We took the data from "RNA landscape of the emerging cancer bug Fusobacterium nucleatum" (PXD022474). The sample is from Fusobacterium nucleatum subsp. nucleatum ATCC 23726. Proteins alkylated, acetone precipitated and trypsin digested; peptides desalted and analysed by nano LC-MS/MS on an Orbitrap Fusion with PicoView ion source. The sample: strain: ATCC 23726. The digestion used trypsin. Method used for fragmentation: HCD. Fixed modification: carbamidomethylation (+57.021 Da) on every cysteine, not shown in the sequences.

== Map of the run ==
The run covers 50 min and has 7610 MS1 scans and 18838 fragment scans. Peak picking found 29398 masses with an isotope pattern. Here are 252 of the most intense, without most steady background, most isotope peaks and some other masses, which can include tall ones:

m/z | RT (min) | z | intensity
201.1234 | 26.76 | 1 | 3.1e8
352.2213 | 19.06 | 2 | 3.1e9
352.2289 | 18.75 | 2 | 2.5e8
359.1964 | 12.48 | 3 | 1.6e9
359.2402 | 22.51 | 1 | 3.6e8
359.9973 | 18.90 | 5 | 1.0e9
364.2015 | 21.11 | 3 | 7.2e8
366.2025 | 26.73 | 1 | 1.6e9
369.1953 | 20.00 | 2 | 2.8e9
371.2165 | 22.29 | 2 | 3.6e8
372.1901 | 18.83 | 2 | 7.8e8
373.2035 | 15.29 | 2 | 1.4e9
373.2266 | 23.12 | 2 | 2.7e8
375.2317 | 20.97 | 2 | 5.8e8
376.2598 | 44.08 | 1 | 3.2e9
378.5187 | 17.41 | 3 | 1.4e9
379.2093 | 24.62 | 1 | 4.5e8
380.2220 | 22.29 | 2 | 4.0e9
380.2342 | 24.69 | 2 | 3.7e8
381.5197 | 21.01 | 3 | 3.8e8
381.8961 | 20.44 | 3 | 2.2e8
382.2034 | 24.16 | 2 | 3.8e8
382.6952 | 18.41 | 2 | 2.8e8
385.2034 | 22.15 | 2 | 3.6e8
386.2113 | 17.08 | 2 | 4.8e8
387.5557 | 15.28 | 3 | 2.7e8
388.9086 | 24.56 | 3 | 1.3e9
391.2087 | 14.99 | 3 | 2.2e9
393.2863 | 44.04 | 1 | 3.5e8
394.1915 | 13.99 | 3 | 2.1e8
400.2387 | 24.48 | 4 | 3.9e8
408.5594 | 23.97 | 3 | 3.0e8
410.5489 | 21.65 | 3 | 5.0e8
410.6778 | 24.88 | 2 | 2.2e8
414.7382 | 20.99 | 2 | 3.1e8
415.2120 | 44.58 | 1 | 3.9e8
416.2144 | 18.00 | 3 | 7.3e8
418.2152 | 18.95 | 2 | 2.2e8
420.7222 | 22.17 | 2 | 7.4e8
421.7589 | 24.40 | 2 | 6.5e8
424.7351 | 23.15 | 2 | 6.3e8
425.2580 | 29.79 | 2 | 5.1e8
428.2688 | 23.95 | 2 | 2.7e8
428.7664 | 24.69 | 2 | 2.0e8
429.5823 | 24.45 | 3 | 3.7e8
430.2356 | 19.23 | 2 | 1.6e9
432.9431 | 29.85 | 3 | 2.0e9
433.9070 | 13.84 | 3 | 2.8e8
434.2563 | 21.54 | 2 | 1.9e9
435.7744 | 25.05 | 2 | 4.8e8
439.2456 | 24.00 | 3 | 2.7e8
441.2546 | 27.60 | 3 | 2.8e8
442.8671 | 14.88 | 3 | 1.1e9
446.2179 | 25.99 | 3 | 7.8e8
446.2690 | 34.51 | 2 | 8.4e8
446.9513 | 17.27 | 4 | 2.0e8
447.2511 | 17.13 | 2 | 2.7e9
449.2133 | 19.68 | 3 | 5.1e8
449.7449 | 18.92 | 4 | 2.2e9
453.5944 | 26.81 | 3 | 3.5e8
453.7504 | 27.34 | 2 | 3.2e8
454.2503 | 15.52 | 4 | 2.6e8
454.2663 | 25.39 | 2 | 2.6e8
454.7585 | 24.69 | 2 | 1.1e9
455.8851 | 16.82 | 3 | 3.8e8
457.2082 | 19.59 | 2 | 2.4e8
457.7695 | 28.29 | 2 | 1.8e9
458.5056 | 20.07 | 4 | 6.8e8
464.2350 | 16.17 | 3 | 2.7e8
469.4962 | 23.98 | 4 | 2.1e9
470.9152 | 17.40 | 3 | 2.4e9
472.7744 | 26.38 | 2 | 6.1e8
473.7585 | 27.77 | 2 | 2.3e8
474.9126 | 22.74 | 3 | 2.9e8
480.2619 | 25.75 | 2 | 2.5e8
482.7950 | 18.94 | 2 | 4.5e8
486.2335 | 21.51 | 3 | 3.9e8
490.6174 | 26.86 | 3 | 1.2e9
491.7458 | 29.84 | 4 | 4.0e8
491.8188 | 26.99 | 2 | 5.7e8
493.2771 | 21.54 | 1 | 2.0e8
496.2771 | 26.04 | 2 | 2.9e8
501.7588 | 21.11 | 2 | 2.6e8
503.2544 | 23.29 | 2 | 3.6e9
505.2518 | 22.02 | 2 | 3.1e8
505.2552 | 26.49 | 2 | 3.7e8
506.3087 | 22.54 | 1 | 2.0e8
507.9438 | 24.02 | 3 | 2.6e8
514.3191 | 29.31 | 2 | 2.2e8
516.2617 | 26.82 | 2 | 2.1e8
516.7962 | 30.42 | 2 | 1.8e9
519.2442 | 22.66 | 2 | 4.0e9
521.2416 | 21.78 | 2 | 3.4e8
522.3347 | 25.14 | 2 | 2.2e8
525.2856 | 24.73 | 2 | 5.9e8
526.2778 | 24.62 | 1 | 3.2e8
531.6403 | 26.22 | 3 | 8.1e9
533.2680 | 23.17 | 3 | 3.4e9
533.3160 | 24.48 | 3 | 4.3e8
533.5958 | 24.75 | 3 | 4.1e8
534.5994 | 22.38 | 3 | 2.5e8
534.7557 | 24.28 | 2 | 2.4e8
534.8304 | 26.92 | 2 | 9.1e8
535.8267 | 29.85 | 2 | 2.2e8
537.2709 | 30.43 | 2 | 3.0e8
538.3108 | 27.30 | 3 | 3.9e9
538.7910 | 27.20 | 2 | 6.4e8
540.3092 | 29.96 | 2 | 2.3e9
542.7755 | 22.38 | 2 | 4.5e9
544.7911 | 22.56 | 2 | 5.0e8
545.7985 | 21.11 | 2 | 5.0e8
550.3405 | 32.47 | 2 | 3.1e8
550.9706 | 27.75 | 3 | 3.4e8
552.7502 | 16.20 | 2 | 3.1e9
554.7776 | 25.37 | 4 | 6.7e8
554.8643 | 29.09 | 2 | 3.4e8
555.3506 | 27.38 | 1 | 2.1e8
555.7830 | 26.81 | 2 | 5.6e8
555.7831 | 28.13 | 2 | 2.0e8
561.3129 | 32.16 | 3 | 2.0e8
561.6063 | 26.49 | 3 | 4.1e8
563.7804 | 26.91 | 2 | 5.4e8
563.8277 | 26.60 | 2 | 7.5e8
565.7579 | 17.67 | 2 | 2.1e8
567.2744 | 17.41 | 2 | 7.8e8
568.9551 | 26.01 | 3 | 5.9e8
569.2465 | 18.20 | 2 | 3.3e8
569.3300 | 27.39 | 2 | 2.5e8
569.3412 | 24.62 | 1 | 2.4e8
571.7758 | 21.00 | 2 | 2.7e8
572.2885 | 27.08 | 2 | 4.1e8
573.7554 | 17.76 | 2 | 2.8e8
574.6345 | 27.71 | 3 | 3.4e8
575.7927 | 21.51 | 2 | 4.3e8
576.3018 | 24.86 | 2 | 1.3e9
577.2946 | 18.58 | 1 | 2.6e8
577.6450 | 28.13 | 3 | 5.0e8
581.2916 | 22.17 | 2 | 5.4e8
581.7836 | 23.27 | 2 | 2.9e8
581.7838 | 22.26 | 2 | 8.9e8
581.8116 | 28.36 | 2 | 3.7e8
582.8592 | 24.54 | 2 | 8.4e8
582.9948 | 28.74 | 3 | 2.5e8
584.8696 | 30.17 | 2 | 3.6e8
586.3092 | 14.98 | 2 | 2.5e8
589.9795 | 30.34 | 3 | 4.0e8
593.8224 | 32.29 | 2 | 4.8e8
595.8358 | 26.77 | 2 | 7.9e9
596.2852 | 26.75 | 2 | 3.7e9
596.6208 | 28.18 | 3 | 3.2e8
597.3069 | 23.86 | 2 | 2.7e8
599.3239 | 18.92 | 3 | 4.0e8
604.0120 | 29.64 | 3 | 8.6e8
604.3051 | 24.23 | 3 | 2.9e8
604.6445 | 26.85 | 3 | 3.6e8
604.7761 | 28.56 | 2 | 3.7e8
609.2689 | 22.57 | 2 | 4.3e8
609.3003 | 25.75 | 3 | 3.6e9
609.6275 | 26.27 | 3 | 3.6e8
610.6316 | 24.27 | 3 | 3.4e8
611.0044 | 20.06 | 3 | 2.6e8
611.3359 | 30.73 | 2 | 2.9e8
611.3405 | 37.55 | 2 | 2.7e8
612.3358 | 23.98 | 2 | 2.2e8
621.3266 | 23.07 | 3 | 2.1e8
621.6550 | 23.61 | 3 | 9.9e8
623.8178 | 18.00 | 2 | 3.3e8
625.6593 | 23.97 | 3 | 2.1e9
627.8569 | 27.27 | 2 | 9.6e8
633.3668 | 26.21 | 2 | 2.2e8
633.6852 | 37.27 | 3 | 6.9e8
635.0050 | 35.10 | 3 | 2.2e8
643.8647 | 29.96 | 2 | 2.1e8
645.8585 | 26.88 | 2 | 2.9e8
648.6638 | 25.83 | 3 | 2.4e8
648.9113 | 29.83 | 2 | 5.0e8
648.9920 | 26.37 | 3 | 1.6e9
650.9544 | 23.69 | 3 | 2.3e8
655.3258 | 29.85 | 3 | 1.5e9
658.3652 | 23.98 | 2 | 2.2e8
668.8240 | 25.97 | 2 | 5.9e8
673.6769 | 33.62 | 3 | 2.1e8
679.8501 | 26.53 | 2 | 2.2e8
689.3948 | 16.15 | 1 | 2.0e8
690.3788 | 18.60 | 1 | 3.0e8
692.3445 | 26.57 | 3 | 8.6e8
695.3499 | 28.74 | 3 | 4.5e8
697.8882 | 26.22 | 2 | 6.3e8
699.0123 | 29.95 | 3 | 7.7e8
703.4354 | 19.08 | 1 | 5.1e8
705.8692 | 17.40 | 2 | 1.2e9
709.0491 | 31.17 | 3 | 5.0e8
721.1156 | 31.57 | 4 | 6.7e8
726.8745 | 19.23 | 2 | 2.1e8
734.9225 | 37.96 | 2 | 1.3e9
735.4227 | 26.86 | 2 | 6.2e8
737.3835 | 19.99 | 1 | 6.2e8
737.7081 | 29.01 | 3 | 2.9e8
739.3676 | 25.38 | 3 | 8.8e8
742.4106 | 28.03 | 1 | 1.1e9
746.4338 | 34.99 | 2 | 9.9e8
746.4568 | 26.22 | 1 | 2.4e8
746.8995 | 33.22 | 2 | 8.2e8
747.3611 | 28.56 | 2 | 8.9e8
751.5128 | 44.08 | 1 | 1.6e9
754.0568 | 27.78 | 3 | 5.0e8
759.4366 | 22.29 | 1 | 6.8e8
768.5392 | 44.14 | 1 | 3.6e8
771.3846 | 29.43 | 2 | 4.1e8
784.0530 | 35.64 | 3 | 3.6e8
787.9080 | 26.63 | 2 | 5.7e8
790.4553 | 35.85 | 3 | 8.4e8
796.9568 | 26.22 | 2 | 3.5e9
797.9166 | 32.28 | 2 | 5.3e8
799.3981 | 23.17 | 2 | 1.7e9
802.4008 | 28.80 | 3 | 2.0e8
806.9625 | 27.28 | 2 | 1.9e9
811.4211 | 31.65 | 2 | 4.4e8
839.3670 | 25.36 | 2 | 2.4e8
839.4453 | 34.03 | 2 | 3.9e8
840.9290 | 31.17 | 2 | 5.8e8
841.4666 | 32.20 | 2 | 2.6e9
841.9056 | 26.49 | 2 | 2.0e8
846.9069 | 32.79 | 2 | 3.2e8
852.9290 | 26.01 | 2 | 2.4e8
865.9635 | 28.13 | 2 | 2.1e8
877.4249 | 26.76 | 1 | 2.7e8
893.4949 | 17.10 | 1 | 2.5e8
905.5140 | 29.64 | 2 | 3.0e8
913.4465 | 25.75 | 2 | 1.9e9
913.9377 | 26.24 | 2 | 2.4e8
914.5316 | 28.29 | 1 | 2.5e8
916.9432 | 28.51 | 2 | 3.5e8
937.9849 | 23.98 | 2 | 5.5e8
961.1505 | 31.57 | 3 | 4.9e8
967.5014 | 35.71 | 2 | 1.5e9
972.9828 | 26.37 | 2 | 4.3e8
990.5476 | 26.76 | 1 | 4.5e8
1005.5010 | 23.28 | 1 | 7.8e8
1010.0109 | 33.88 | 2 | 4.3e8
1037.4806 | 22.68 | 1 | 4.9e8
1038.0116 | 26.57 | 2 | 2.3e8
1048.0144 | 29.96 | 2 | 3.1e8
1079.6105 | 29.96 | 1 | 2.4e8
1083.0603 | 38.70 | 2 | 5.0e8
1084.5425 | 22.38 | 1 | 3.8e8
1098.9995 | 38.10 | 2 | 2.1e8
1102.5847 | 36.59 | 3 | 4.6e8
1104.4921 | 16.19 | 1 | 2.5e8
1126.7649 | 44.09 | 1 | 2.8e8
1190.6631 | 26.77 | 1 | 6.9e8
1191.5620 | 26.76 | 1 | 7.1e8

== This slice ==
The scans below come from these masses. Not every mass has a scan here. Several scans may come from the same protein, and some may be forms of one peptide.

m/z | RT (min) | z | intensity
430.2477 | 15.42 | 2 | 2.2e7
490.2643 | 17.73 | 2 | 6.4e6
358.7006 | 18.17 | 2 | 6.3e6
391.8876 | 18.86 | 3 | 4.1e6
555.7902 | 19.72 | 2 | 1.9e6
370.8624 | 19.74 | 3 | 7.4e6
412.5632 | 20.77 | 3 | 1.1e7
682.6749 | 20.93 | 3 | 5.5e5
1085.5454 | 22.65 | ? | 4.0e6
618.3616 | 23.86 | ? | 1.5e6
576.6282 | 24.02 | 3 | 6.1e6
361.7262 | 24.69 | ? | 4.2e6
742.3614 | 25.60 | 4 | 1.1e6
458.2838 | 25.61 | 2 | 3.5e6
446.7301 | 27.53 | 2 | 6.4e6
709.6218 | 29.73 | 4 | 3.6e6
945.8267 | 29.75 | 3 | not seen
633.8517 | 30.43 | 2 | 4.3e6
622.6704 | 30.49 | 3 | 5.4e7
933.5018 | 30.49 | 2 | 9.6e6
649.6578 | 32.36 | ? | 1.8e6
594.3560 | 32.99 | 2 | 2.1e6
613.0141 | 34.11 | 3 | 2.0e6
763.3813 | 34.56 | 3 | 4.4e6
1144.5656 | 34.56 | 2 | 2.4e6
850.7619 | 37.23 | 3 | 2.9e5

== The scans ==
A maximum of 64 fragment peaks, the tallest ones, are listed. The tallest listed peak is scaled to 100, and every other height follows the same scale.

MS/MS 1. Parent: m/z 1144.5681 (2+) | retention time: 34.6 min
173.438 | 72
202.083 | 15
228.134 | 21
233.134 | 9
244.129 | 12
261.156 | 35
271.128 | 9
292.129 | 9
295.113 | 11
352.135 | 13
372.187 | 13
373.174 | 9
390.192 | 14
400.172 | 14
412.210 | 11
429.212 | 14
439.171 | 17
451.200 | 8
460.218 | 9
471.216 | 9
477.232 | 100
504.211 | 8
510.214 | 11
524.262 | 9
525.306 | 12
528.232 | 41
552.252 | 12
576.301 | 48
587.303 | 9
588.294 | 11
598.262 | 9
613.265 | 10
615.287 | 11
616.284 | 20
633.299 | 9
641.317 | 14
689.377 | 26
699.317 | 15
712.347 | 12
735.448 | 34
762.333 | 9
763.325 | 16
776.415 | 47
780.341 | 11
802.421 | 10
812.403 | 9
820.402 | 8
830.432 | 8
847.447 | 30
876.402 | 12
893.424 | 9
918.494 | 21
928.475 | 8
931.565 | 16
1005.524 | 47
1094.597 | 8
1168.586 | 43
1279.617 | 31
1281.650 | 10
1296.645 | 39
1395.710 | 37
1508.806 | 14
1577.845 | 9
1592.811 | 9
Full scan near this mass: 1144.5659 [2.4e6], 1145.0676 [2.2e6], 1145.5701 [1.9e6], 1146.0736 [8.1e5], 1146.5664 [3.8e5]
Matched peaks: 202.083 internal NS | 228.134 b3 | 244.129 y2-17 | 261.156 y2 | 292.129 internal QY | 295.113 internal FM[+15.9949] | 352.135 internal GFM[+15.9949] | 372.187 y3-18 | 373.174 y3-17 | 390.192 y3 | 429.212 b5 | 477.232 y4 | 576.301 y5 | 615.287 b7-18 | 616.284 b7-17 | 633.299 b7 | 689.377 y6 | 762.333 b8-18 | 776.415 y7 | 780.341 b8 | 830.432 y8-17 | 847.447 y8 | 876.402 b9-17 | 893.424 b9 | 918.494 y9 | 1005.524 y10 | 1168.586 y11 | 1279.617 y12-17 | 1296.645 y12 | 1395.710 y13 | 1508.806 y14
Candidates:
  GGLNSGFM[+15.9949]IVQYSAASLVSENK [99%]
Protein: Histidine ammonia-lyase 1 (hutH1, Q8RFC2)

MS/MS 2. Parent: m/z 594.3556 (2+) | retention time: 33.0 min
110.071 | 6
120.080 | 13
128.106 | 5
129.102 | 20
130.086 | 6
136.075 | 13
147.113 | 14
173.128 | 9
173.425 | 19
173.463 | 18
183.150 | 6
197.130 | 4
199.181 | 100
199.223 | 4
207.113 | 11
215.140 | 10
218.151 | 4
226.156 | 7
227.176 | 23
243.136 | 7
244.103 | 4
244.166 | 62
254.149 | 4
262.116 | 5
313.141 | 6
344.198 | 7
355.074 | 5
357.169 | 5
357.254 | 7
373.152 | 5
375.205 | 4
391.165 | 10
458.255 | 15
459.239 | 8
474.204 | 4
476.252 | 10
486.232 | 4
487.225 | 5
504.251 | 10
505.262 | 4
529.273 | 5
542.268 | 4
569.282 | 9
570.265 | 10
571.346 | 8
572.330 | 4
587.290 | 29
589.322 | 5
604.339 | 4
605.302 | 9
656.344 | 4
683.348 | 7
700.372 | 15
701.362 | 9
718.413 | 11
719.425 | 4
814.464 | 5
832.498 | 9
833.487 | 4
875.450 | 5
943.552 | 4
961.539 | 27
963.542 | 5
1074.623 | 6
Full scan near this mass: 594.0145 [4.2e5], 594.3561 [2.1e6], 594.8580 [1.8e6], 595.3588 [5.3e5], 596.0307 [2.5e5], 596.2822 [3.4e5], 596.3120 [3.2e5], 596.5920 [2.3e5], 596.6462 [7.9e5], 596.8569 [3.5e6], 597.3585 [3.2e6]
Matched peaks: 120.080 immonium F | 129.102 y1-18 | 130.086 y1-17 | 147.113 y1 | 199.181 a2 | 226.156 y2-18 | 227.176 b2 | 244.166 y2 | 357.254 y3 | 373.152 internal ENF-18 | 375.205 internal NFL | 391.165 internal ENF | 476.252 internal NFLT | 504.251 internal IENF | 832.498 y7 | 961.539 y8 | 1074.623 y9
Candidates:
  IIENFLTIPK [99%]
Protein: 2-hydroxyglutaryl-CoA dehydratase (HMPREF0397_0892, D5RCF7)

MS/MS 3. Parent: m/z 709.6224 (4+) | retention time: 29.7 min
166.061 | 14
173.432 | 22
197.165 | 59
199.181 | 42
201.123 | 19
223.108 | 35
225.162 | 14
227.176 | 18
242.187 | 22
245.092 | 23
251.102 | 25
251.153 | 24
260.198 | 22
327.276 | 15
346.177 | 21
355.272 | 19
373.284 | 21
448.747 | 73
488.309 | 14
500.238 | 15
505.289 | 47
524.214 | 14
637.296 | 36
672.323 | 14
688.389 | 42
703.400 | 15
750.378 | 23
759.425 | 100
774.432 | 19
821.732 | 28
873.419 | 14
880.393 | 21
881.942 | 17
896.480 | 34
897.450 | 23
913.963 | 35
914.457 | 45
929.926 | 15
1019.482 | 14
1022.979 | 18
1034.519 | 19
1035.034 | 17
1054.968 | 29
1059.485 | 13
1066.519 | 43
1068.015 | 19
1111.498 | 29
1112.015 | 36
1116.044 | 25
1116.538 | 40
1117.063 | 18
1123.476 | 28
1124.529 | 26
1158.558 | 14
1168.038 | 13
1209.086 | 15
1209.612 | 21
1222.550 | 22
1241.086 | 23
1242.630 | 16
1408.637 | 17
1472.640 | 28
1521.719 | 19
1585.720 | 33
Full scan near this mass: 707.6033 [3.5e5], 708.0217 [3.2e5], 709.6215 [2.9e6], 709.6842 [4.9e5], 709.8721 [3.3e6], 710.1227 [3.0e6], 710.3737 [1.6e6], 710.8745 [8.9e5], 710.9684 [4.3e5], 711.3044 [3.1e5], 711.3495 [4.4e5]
Matched peaks: 225.162 b2-17 | 242.187 b2 | 260.198 y2 | 327.276 a3 | 355.272 b3 | 373.284 y3 | 448.747 y8^2 | 488.309 y4 | 505.289 y9^2 | 688.389 y6 | 759.425 y7 | 774.432 b7-17 | 821.732 b21^3 | 896.480 y8 | 913.963 b15^2 | 914.457 b15^2+i | 1034.519 y18-64^2 | 1066.519 y18^2 | 1116.044 y19^2 | 1116.538 y19^2+i | 1241.086 y21^2
Candidates:
  KIISYVSEDRPM[+15.9949]YIDIHAAEDLIK [90%]
Protein: Histidine ammonia-lyase 1 (hutH1, Q8RFC2)

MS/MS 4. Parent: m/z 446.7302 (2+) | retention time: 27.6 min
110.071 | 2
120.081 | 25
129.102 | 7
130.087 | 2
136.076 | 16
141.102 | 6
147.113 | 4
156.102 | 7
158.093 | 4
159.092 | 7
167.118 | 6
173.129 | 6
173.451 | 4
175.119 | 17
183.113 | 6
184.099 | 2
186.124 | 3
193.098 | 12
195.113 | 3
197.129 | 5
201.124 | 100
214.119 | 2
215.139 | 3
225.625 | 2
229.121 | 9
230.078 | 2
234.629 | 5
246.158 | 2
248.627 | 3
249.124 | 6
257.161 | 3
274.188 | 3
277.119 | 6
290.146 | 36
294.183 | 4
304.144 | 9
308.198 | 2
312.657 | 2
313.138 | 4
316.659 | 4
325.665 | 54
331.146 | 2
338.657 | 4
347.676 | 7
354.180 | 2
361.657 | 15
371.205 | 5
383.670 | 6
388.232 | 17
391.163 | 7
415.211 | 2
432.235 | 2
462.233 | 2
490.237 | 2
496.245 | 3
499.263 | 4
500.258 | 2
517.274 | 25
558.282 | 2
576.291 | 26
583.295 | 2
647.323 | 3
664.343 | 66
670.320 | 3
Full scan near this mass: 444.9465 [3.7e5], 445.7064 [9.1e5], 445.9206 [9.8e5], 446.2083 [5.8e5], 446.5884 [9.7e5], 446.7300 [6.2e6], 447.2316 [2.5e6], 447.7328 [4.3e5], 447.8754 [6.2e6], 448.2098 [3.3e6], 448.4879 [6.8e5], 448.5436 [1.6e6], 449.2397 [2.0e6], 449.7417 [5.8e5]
Matched peaks: 120.081 immonium F | 158.093 y1-17 | 175.119 y1 | 186.124 internal NV-28 | 201.124 a2 | 214.119 internal NV | 229.121 b2 | 249.124 internal FE-28 | 257.161 y2-17 | 274.188 y2 | 277.119 internal FE | 371.205 y3-17 | 388.232 y3 | 391.163 internal FEN | 499.263 y4-18 | 517.274 y4 | 647.323 y5-17 | 664.343 y5
Candidates:
  DIFENVR [95%]
Protein: Histidine ammonia-lyase 1 (hutH1, Q8RFC2)

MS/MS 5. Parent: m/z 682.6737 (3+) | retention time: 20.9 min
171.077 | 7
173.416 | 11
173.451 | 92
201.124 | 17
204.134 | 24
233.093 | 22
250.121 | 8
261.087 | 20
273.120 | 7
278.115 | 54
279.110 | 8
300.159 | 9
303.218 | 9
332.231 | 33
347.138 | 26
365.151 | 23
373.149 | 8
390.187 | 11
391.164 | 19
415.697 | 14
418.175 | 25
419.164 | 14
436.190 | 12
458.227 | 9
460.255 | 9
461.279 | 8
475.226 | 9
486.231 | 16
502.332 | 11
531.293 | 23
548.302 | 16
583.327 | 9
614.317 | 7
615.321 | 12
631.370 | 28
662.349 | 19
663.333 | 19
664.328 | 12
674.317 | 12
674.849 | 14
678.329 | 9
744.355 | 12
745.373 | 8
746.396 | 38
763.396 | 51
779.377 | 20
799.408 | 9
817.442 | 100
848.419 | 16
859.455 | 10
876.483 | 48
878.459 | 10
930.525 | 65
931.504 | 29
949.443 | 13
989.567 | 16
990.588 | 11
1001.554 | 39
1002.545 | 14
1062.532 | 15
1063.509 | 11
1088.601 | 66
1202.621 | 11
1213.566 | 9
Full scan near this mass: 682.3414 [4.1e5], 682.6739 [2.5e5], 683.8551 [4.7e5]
Matched peaks: no assignments
Candidates: unidentified
Seems to contain ions of: YNSAIADEGLKGK [z=2] - 204.134 y2 | 278.115 b2 | 332.231 y3 | 502.332 y5 | 817.442 y8 | 930.525 y9 | 1088.601 y11

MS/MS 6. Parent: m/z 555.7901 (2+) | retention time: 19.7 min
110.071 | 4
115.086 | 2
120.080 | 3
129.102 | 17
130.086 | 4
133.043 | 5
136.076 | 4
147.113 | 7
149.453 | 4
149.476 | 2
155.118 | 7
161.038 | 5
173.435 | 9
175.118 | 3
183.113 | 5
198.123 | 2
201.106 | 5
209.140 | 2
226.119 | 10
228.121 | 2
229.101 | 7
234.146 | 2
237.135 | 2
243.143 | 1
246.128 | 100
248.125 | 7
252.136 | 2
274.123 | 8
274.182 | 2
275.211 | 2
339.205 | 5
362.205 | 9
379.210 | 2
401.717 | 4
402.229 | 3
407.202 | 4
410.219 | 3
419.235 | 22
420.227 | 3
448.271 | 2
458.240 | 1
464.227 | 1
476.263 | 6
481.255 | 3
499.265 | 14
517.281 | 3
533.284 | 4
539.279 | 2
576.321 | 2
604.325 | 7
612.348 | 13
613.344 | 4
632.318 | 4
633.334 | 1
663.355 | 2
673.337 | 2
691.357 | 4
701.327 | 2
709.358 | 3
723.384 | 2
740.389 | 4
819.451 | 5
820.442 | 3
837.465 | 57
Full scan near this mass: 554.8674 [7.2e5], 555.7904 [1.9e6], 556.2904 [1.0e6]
Matched peaks: 110.071 immonium H | 129.102 y1-18 | 130.086 y1-17 | 133.043 a1 | 147.113 y1 | 198.123 internal PQ-28 | 226.119 internal PQ | 234.146 y2 | 246.128 a2 | 274.123 b2 | 339.205 internal IPQ | 362.205 y4 | 379.210 internal QIH | 419.235 y8^2 | 476.263 internal PQIH | 481.255 y5-18 | 499.265 y5 | 533.284 internal PQIHG | 604.325 internal PQIHGA | 612.348 y6 | 723.384 y7-17 | 819.451 y8-18 | 820.442 y8-17 | 837.465 y8
Candidates:
  CIPQIHGASK [99%]
Protein: Histidine ammonia-lyase 1 (hutH1, Q8RFC2)

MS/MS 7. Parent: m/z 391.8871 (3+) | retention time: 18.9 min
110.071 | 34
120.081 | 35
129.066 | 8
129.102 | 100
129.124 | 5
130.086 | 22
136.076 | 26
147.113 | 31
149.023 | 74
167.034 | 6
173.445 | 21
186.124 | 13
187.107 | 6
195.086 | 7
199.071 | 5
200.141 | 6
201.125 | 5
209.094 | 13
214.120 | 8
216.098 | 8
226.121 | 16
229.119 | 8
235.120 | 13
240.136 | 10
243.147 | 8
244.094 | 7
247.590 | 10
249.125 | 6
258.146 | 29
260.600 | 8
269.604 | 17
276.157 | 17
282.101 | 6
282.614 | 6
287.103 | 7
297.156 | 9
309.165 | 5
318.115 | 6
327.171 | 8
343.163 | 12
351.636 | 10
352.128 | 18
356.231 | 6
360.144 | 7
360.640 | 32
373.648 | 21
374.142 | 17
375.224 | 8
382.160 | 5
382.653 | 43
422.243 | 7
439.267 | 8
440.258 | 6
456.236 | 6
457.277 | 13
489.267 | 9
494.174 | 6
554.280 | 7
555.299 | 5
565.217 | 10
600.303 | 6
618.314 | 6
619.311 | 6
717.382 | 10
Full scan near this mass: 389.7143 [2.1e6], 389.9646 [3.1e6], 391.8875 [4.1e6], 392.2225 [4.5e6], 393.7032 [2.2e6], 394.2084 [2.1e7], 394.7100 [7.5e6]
Matched peaks: 129.102 y1-18 | 130.086 y1-17 | 147.113 y1 | 199.071 b2-17 | 216.098 b2 | 258.146 y2-18 | 276.157 y2 | 327.171 b3-17 | 343.163 internal VEN | 356.231 internal NKI | 375.224 y3 | 439.267 b4-18 | 457.277 b4 | 489.267 y4 | 600.303 y5-18 | 618.314 y5 | 717.382 y6
Candidates:
  TNKIVENVEK [99%]
Protein: Histidine ammonia-lyase 1 (hutH1, Q8RFC2)

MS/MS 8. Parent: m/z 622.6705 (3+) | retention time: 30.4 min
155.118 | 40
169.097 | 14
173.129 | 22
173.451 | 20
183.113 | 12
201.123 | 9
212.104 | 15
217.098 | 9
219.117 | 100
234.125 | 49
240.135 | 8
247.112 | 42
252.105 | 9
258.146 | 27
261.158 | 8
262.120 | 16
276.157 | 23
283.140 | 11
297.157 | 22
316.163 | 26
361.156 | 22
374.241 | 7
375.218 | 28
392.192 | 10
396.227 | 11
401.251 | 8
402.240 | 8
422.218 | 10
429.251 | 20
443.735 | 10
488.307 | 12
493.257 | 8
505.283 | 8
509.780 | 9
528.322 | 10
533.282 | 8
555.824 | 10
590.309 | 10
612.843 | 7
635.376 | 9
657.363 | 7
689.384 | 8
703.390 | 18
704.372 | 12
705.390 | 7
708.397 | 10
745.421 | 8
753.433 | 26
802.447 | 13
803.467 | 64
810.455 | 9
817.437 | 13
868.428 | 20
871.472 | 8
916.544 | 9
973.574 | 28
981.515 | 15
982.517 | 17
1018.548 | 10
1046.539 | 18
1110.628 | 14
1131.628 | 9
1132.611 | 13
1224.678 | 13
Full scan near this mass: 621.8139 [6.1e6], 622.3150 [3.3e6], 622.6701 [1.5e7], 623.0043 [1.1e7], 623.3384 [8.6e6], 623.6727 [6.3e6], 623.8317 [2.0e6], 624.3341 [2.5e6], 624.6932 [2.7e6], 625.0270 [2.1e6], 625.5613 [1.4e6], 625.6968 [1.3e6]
Matched peaks: 169.097 internal PA | 183.113 b2-64 | 212.104 internal NP | 219.117 a2 | 247.112 b2 | 258.146 y2-18 | 276.157 y2 | 283.140 internal NPA | 297.157 b3-64 | 361.156 b3 | 375.218 y3 | 396.227 internal NPAI | 402.240 y7^2 | 422.218 internal INHG | 429.251 internal LPAF | 488.307 y4 | 528.322 internal PAFLV | 533.282 internal PAINH | 555.824 y10^2 | 590.309 internal PAINHG | 612.843 y11^2 | 635.376 y5 | 657.363 internal PAFLVE | 689.384 y6-17 | 753.433 y14^2 | 803.467 y7 | 810.455 y15^2 | 916.544 y8 | 973.574 y9 | 1110.628 y10 | 1224.678 y11
Candidates:
  M[+15.9949]VNPAINHGLPAFLVEK [99%]
Protein: a variant or close relative of Histidine ammonia-lyase 1 (hutH1, Q8RFC2)

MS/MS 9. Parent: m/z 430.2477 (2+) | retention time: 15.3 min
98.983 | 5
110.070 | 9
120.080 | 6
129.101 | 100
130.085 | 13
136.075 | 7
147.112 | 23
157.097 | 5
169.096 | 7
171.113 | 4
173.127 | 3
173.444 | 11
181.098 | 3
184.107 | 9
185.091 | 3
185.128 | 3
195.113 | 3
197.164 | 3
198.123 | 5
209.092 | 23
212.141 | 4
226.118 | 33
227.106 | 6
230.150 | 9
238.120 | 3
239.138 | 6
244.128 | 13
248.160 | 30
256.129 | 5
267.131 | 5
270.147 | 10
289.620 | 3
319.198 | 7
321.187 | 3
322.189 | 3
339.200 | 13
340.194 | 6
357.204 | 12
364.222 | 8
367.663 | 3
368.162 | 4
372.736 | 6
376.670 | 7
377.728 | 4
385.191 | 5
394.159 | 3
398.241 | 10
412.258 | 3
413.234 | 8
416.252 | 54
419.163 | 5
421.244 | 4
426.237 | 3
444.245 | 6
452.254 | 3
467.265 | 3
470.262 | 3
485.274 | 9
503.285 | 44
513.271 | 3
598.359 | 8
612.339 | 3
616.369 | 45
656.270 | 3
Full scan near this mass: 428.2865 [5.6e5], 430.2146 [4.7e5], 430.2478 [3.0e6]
Matched peaks: 129.101 y1-18 | 130.085 y1-17 | 147.112 y1 | 157.097 internal SP-28 | 169.096 internal PA | 185.091 internal SP | 226.118 b2-18 | 227.106 b2-17 | 230.150 y2-18 | 238.120 internal SPA-18 | 244.128 b2 | 248.160 y2 | 256.129 internal SPA | 270.147 internal PAT | 319.198 y3 | 339.200 b3-18 | 364.222 y7-17^2 | 372.736 y7^2 | 398.241 y4-18 | 416.252 y4 | 421.244 prec-18^2 | 426.237 b4-18 | 444.245 b4 | 485.274 y5-18 | 503.285 y5 | 598.359 y6-18 | 612.339 b6 | 616.369 y6
Candidates:
  DKLSPATK [99%]
Protein: Histidine ammonia-lyase 1 (hutH1, Q8RFC2)

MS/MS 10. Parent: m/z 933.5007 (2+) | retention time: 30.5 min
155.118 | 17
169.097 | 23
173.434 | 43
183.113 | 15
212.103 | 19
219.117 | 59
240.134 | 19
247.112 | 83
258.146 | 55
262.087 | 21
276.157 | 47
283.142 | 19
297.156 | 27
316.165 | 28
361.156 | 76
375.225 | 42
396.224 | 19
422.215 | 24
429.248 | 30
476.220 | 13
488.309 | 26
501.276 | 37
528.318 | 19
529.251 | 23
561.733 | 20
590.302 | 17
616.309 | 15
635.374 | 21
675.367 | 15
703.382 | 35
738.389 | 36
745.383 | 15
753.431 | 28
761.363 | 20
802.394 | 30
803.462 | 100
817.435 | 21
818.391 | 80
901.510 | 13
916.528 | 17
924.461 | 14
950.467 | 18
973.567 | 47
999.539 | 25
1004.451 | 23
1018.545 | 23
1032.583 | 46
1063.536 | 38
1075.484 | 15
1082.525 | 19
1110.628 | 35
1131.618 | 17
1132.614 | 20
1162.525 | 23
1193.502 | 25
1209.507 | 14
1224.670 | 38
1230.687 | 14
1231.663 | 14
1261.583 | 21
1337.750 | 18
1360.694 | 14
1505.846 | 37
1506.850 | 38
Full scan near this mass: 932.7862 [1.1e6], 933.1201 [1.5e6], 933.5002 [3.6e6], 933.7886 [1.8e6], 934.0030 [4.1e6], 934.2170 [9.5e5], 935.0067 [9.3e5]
The same neutral mass as scan 8, at another charge and at about the same time. Recurring here: that scan's y3, y4, y5, y7, y9, y10, y11 and y14^2.
Matched peaks: 169.097 internal PA | 183.113 b2-64 | 212.103 internal NP | 219.117 a2 | 247.112 b2 | 258.146 y2-18 | 276.157 y2 | 283.142 internal NPA | 297.156 b3-64 | 316.165 internal PAF | 361.156 b3 | 375.225 y3 | 396.224 internal NPAI | 422.215 internal INHG | 429.248 internal LPAF | 488.309 y4 | 528.318 internal PAFLV | 529.251 b5 | 590.302 internal PAINHG | 616.309 b12^2 | 635.374 y5 | 753.431 y14^2 | 803.462 y7 | 950.467 b9 | 973.567 y9 | 999.539 b10-64 | 1063.536 b10 | 1110.628 y10 | 1224.670 y11 | 1337.750 y12 | 1360.694 b13-18 | 1505.846 y14 | 1506.850 y14+i
Candidates:
  M[+15.9949]VNPAINHGLPAFLVEK [99%]
Protein: a variant or close relative of Histidine ammonia-lyase 1 (hutH1, Q8RFC2)

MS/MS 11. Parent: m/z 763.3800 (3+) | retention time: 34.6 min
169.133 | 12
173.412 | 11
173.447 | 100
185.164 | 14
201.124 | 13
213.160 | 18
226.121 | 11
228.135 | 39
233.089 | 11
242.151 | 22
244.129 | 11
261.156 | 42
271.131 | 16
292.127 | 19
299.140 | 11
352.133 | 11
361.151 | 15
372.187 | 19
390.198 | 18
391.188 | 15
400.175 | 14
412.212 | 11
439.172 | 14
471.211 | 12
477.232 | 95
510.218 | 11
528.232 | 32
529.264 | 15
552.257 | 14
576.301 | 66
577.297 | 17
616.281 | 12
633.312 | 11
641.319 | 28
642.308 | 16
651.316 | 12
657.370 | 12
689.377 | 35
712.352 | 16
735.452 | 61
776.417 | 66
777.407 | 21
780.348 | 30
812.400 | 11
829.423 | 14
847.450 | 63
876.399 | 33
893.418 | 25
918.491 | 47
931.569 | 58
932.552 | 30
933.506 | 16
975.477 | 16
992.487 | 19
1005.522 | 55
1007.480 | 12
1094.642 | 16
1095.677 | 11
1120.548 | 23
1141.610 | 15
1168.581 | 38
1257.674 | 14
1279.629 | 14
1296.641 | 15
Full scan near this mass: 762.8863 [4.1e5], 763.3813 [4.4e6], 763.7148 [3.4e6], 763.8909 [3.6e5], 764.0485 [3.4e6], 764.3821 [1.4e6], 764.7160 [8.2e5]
The same neutral mass as scan 1, at another charge and at about the same time. Shared peaks include scan 1's y5, y6, y7, y8, y9, y10, y11 and y12.
Matched peaks: 185.164 internal IV-28 | 201.124 internal SL | 213.160 internal IV | 228.135 b3 | 244.129 y2-17 | 261.156 y2 | 292.127 internal QY | 352.133 internal GFM[+15.9949] | 372.187 y3-18 | 390.198 y3 | 477.232 y4 | 576.301 y5 | 616.281 b7-17 | 689.377 y6 | 776.417 y7 | 829.423 b9-64 | 847.450 y8 | 876.399 b9-17 | 893.418 b9 | 918.491 y9 | 992.487 b10 | 1005.522 y10 | 1120.548 b11 | 1168.581 y11 | 1279.629 y12-17 | 1296.641 y12
Candidates:
  GGLNSGFM[+15.9949]IVQYSAASLVSENK [99%]
Protein: Histidine ammonia-lyase 1 (hutH1, Q8RFC2)

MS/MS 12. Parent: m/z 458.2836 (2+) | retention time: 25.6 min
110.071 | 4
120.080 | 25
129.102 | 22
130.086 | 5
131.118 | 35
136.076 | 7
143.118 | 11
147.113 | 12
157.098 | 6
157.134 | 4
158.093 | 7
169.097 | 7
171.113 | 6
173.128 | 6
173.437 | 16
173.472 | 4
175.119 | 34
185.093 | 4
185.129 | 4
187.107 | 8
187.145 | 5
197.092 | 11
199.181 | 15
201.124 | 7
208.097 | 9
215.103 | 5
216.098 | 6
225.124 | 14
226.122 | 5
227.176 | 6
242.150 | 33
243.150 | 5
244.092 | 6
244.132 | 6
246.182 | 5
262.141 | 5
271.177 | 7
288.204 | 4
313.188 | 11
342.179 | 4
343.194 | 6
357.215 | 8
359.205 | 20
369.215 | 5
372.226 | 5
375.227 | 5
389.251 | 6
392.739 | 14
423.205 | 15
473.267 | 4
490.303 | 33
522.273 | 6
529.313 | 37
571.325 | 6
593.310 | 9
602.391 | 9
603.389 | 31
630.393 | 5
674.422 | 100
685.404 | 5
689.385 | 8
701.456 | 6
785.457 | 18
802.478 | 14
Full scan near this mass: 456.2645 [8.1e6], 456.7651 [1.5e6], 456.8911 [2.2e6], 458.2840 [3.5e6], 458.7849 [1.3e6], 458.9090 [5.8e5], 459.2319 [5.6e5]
Matched peaks: 157.134 internal AI-28 | 158.093 y1-17 | 175.119 y1 | 185.129 internal AI | 225.124 b2-17 | 242.150 b2 | 271.177 y2-17 | 288.204 y2 | 313.188 b3 | 372.226 y3-17 | 389.251 y3 | 392.739 y7-18^2 | 473.267 y4-17 | 490.303 y4 | 603.389 y5 | 674.422 y6 | 785.457 y7-17 | 802.478 y7
Candidates:
  LQAITTLR [99%]
Protein: Aminotransferase, class I/II (HMPREF0397_0248, D5RAL3)

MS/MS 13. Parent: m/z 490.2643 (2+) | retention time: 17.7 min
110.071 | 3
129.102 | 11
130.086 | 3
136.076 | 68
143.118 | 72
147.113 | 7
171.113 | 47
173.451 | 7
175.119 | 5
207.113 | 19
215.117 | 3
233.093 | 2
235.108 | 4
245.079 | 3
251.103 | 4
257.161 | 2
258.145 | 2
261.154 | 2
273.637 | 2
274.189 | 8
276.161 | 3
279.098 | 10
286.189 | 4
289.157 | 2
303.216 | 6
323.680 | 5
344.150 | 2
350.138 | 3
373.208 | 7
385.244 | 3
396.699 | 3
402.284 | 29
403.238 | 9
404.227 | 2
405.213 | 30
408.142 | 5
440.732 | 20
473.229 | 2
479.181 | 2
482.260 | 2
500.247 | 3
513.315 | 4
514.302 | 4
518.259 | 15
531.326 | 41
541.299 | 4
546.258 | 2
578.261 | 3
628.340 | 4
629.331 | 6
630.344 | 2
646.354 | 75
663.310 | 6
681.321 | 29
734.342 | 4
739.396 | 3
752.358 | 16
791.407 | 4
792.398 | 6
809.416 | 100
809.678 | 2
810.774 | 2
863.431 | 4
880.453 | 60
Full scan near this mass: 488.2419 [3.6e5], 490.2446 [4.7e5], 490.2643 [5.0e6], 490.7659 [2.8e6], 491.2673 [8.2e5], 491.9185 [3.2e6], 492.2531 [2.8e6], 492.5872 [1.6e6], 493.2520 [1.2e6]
Matched peaks: 129.102 y1-18 | 130.086 y1-17 | 136.076 immonium Y | 143.118 a2 | 147.113 y1 | 171.113 b2 | 207.113 internal AY-28 | 235.108 internal AY | 245.079 internal DE | 251.103 internal YD-28 | 257.161 y4-18^2 | 279.098 internal YD | 286.189 y2-17 | 303.216 y2 | 323.680 y5^2 | 350.138 internal AYD | 396.699 y6-17^2 | 402.284 y3 | 405.213 y6^2 | 408.142 internal YDE | 440.732 y7^2 | 479.181 internal AYDE | 500.247 internal DEVR | 513.315 y4-18 | 514.302 y4-17 | 531.326 y4 | 628.340 y5-18 | 629.331 y5-17 | 646.354 y5 | 791.407 y6-18 | 792.398 y6-17 | 809.416 y6 | 863.431 y7-17 | 880.453 y7
Candidates:
  VAYDEVRK [99%]
Protein: Histidine ammonia-lyase 1 (hutH1, Q8RFC2)

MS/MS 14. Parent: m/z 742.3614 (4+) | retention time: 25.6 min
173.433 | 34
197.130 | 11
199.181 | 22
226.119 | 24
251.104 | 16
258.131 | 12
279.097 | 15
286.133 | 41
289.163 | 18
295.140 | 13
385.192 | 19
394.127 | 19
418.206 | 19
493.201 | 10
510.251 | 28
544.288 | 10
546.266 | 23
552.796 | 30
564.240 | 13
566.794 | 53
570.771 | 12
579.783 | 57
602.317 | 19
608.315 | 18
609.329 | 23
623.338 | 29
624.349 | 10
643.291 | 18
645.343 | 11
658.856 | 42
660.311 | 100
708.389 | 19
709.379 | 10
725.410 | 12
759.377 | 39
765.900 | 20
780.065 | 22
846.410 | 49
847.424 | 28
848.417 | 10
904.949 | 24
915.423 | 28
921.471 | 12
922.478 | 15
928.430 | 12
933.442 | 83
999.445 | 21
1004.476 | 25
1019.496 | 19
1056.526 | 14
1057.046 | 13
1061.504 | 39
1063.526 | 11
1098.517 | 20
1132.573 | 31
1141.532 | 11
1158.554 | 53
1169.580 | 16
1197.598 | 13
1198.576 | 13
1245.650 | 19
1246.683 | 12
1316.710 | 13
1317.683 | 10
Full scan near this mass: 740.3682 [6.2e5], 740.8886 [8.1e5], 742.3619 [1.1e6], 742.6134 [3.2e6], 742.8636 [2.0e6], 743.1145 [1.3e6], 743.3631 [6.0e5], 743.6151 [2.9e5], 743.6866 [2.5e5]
Matched peaks: 226.119 internal PGA | 251.104 internal DY-28 | 279.097 internal DY | 289.163 y2 | 394.127 internal DYD | 418.206 y3 | 510.251 b9^2 | 546.266 y4 | 566.794 b10^2 | 570.771 y11-18^2 | 579.783 y11^2 | 608.315 b5 | 623.338 b11^2 | 643.291 y5-17 | 658.856 b12^2 | 660.311 y5 | 708.389 b13^2 | 759.377 y6 | 765.900 b14^2 | 846.410 y7 | 904.949 b16^2 | 915.423 y8-18 | 933.442 y8 | 1004.476 y9 | 1019.496 b9 | 1061.504 y10 | 1132.573 b10 | 1141.532 y11-17 | 1158.554 y11 | 1316.710 b12
Candidates:
  IKDNHPEANIIAVDYDPGASSVNQENR [99%]
Protein: 2-hydroxyglutaryl-CoA dehydratase (HMPREF0397_0892, D5RCF7)

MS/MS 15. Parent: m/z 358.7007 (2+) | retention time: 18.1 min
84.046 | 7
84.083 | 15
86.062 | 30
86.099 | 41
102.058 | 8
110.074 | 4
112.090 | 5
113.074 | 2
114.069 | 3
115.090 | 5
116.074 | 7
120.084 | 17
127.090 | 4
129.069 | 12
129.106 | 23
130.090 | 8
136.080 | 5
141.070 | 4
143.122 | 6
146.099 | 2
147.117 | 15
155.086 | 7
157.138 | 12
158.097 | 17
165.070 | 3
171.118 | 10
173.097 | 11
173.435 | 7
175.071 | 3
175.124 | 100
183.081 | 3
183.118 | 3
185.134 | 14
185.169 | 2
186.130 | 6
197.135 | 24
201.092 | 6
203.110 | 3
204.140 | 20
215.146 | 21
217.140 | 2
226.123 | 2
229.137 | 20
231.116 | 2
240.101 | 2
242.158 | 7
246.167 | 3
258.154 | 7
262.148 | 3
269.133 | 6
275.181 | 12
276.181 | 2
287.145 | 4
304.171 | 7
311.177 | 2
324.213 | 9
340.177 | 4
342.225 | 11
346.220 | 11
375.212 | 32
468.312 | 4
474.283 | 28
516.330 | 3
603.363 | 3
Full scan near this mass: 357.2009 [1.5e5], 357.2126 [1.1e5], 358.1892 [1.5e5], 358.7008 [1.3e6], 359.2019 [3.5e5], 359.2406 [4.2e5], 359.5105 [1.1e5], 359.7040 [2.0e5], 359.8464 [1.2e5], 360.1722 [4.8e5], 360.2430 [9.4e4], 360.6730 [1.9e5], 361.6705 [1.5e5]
Matched peaks: no assignments
Candidates: unknown

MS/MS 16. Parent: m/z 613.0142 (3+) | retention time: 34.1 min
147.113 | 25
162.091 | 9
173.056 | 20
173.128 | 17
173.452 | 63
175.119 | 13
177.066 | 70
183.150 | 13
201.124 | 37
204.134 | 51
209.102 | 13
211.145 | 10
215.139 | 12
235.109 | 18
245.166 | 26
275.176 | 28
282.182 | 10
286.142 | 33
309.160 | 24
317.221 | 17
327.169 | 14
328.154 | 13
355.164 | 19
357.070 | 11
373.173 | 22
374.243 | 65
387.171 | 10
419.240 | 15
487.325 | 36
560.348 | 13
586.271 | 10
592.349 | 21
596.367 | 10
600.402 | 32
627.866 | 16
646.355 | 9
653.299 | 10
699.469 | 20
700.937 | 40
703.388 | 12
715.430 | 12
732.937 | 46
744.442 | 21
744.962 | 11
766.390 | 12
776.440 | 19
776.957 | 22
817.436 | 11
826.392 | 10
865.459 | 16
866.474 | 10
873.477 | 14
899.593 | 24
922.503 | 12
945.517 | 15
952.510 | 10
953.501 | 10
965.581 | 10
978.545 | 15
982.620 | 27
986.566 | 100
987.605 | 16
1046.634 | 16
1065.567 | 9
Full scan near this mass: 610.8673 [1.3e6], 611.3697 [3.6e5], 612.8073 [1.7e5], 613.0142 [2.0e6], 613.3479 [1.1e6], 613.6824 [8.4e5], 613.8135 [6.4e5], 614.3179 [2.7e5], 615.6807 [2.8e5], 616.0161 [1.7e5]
Matched peaks: 147.113 y1 | 173.056 b2 | 204.134 y2 | 282.182 internal PLA | 286.142 b3 | 317.221 y3 | 355.164 b4-18 | 373.173 b4 | 374.243 y4 | 419.240 internal PLAH | 487.325 y5 | 560.348 y11-64^2 | 592.349 y11^2 | 600.402 y6 | 627.866 y12^2 | 699.469 y7 | 700.937 y14-64^2 | 732.937 y14^2 | 776.440 y15^2 | 899.593 y9 | 1046.634 y10
Candidates:
  GDLSPLAHM[+15.9949]SLVLIGLGK [99%]
Protein: Histidine ammonia-lyase 1 (hutH1, Q8RFC2)

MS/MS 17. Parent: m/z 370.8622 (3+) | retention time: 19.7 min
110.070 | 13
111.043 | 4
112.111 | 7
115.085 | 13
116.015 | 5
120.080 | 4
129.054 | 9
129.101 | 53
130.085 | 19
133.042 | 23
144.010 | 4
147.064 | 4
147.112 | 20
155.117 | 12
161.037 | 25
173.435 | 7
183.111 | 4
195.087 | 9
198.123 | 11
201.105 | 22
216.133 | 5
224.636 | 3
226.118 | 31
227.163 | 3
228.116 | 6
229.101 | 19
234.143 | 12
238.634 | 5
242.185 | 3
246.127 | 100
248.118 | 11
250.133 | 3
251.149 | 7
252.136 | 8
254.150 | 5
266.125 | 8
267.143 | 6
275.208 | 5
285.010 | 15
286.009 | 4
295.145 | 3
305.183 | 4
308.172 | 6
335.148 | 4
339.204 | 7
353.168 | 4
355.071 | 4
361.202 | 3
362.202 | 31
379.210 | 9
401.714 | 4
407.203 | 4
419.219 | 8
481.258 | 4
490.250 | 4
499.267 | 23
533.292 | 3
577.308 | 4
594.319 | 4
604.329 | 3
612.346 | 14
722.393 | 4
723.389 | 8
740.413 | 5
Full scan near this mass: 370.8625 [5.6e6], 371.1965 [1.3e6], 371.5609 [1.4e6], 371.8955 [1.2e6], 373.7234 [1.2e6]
The same neutral mass as scan 6, at another charge and at about the same time. Recurring here: that scan's y1, y2, y4, y5 and y6.
Matched peaks: 110.070 immonium H | 129.101 y1-18 | 130.085 y1-17 | 133.042 a1 | 147.112 y1 | 195.087 internal HG | 198.123 internal PQ-28 | 216.133 y2-18 | 226.118 internal PQ | 234.143 y2 | 246.127 a2 | 250.133 y5^2 | 251.149 internal IH | 266.125 internal HGA | 305.183 y3 | 308.172 internal IHG | 339.204 internal IPQ | 353.168 b3-18 | 362.202 y4 | 379.210 internal QIH | 481.258 y5-18 | 499.267 y5 | 612.346 y6 | 722.393 y7-18 | 723.389 y7-17 | 740.413 y7
Candidates:
  CIPQIHGASK [99%]
Protein: Histidine ammonia-lyase 1 (hutH1, Q8RFC2)

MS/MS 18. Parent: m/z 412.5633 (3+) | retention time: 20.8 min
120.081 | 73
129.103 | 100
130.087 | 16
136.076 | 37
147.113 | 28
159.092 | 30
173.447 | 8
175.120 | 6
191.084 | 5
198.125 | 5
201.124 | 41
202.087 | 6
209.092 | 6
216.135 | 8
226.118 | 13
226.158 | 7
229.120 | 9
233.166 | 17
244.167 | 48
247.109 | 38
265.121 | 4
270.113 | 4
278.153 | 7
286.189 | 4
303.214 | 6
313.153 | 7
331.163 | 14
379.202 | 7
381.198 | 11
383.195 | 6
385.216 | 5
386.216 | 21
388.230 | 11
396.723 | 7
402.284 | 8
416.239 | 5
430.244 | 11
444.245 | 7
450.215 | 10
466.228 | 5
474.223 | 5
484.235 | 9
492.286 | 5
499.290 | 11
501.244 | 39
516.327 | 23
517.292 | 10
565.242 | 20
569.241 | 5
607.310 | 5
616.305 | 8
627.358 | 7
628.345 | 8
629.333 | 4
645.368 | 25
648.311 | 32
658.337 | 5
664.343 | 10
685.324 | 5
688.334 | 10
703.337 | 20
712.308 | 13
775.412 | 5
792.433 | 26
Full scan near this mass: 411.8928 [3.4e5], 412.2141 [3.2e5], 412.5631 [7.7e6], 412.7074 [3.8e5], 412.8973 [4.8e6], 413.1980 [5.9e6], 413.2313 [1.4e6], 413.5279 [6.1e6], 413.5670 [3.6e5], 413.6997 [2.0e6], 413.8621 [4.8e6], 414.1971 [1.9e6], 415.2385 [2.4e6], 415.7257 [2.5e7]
Matched peaks: 120.081 immonium F | 129.103 y1-18 | 130.087 y1-17 | 147.113 y1 | 198.125 b2-18 | 216.135 b2 | 286.189 y2-17 | 303.214 y2 | 313.153 b3-18 | 331.163 b3 | 396.723 y6^2 | 402.284 y3 | 444.245 b4 | 516.327 y4 | 627.358 y5-18 | 628.345 y5-17 | 645.368 y5 | 703.337 b6-17 | 775.412 y6-17 | 792.433 y6
Candidates:
  SKDIFENVRK [99%]
Protein: Histidine ammonia-lyase 1 (hutH1, Q8RFC2)

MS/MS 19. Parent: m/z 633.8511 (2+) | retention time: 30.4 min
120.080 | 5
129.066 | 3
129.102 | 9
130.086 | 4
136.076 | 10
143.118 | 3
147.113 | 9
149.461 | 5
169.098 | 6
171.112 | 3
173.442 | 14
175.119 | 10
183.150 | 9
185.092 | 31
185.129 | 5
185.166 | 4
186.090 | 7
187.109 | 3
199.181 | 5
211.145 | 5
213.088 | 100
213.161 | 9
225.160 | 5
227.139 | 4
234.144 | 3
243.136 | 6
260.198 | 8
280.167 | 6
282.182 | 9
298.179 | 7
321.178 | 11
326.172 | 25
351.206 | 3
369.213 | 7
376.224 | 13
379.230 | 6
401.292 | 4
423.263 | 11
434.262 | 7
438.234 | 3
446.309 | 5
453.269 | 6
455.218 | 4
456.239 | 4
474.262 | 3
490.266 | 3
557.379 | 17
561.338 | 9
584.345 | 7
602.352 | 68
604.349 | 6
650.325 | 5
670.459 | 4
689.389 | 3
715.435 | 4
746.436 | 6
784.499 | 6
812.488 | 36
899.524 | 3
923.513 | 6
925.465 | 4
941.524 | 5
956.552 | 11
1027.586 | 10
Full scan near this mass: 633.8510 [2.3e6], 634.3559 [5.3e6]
Matched peaks: 129.102 y1-18 | 130.086 y1-17 | 147.113 y1 | 169.098 internal PA | 183.150 internal PI-28 | 185.092 a2 | 185.129 internal AL | 211.145 internal PI | 213.088 b2 | 234.144 y2 | 243.136 internal IE | 282.182 internal IPA | 298.179 a3 | 321.178 y3 | 326.172 b3 | 369.213 internal PALS | 434.262 y4 | 453.269 internal IEPI | 455.218 b4 | 584.345 y6-18 | 602.352 y6 | 715.435 y7 | 812.488 y8 | 923.513 y9-18 | 941.524 y9
Candidates:
  [+26.0157]-ADIEPIPALSSK [85%]
Protein: Histidine ammonia-lyase 1 (hutH1, Q8RFC2)

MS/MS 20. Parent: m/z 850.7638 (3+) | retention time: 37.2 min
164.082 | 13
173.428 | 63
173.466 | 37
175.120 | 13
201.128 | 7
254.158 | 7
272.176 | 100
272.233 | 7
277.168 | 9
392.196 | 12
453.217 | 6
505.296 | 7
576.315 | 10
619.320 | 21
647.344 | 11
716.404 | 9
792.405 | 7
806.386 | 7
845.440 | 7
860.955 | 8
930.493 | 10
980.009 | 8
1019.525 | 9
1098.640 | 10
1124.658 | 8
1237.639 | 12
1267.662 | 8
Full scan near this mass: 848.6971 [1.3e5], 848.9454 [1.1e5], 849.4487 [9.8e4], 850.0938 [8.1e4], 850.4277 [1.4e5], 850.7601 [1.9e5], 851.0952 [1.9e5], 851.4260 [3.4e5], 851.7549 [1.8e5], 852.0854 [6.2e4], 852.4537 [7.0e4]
Matched peaks: 164.082 b1 | 175.120 y1 | 272.176 y2 | 277.168 b2 | 392.196 b3 | 576.315 b5 | 647.344 b6 | 1019.525 y9
Candidates:
  [+26.0157]-HLDIAASLTM[+15.9949]EGLHGIIDAYDPR [40%]
Protein: Histidine ammonia-lyase 1 (hutH1, Q8RFC2), if the peptide is right

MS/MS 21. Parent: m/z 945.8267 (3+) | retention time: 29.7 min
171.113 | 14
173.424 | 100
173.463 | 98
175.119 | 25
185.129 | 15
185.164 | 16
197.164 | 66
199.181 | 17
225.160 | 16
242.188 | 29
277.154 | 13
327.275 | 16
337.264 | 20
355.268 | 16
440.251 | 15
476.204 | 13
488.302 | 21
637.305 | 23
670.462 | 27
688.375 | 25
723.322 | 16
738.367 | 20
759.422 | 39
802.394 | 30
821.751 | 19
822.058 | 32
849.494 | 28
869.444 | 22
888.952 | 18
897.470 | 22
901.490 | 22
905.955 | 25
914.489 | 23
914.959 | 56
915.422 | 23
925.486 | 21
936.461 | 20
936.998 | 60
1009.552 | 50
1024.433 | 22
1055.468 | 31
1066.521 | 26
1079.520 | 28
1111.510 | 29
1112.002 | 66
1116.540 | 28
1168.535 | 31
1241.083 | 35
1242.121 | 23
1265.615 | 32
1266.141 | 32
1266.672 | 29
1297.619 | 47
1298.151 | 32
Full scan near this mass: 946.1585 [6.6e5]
Same neutral mass as scan 3, at another charge and at about the same time. Recurring here: that scan's b2, b3, y4, y6, y7, y18^2 and y21^2.
Matched peaks: 225.160 b2-17 | 242.188 b2 | 327.275 a3 | 337.264 b3-18 | 355.268 b3 | 488.302 y4 | 688.375 y6 | 759.422 y7 | 1009.552 y9 | 1066.521 y18^2 | 1241.083 y21^2 | 1297.619 y22^2
Candidates:
  KIISYVSEDRPM[+15.9949]YIDIHAAEDLIK [90%]
Protein: Histidine ammonia-lyase 1 (hutH1, Q8RFC2)

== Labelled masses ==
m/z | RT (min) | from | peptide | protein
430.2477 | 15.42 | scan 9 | DKLSPATK | hutH1
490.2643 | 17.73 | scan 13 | VAYDEVRK | hutH1
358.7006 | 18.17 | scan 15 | unassigned | -
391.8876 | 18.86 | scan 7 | TNKIVENVEK | hutH1
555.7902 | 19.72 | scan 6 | CIPQIHGASK | hutH1
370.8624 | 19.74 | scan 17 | CIPQIHGASK | hutH1
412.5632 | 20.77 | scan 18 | SKDIFENVRK | hutH1
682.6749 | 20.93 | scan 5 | unassigned | -
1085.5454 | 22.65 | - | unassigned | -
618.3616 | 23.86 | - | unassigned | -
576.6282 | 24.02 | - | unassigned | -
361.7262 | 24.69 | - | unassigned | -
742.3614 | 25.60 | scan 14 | IKDNHPEANIIAVDYDPGASSVNQENR | 2-hydroxyglutaryl-CoA dehydratase (D5RCF7)
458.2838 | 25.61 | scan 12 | LQAITTLR | Aminotransferase, class I/II (D5RAL3)
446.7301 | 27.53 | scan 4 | DIFENVR | hutH1
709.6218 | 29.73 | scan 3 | KIISYVSEDRPM[+15.9949]YIDIHAAEDLIK | hutH1
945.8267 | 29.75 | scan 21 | KIISYVSEDRPM[+15.9949]YIDIHAAEDLIK | hutH1
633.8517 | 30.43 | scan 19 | [+26.0157]-ADIEPIPALSSK | hutH1
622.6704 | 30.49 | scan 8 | M[+15.9949]VNPAINHGLPAFLVEK | a variant or close relative of hutH1
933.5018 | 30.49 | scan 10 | M[+15.9949]VNPAINHGLPAFLVEK | a variant or close relative of hutH1
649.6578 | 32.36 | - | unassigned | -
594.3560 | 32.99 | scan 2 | IIENFLTIPK | 2-hydroxyglutaryl-CoA dehydratase (D5RCF7)
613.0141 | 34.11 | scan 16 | GDLSPLAHM[+15.9949]SLVLIGLGK | hutH1
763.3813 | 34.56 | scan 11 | GGLNSGFM[+15.9949]IVQYSAASLVSENK | hutH1
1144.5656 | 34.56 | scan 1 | GGLNSGFM[+15.9949]IVQYSAASLVSENK | hutH1
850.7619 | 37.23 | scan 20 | [+26.0157]-HLDIAASLTM[+15.9949]EGLHGIIDAYDPR (only a guess) | hutH1, if the peptide is right

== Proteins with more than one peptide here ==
- Scans 1, 3, 4, 6, 7, 8, 9, 10, 11, 13, 16, 17, 18, 19 and 21: 11 peptides of Histidine ammonia-lyase 1 (hutH1, Q8RFC2) or of its close relatives. Scan 20 may belong here too.
- Scans 2 and 14: 2 peptides of 2-hydroxyglutaryl-CoA dehydratase (HMPREF0397_0892, D5RCF7). These scans cover residues 193-202 and 363-389 of its 407 residues.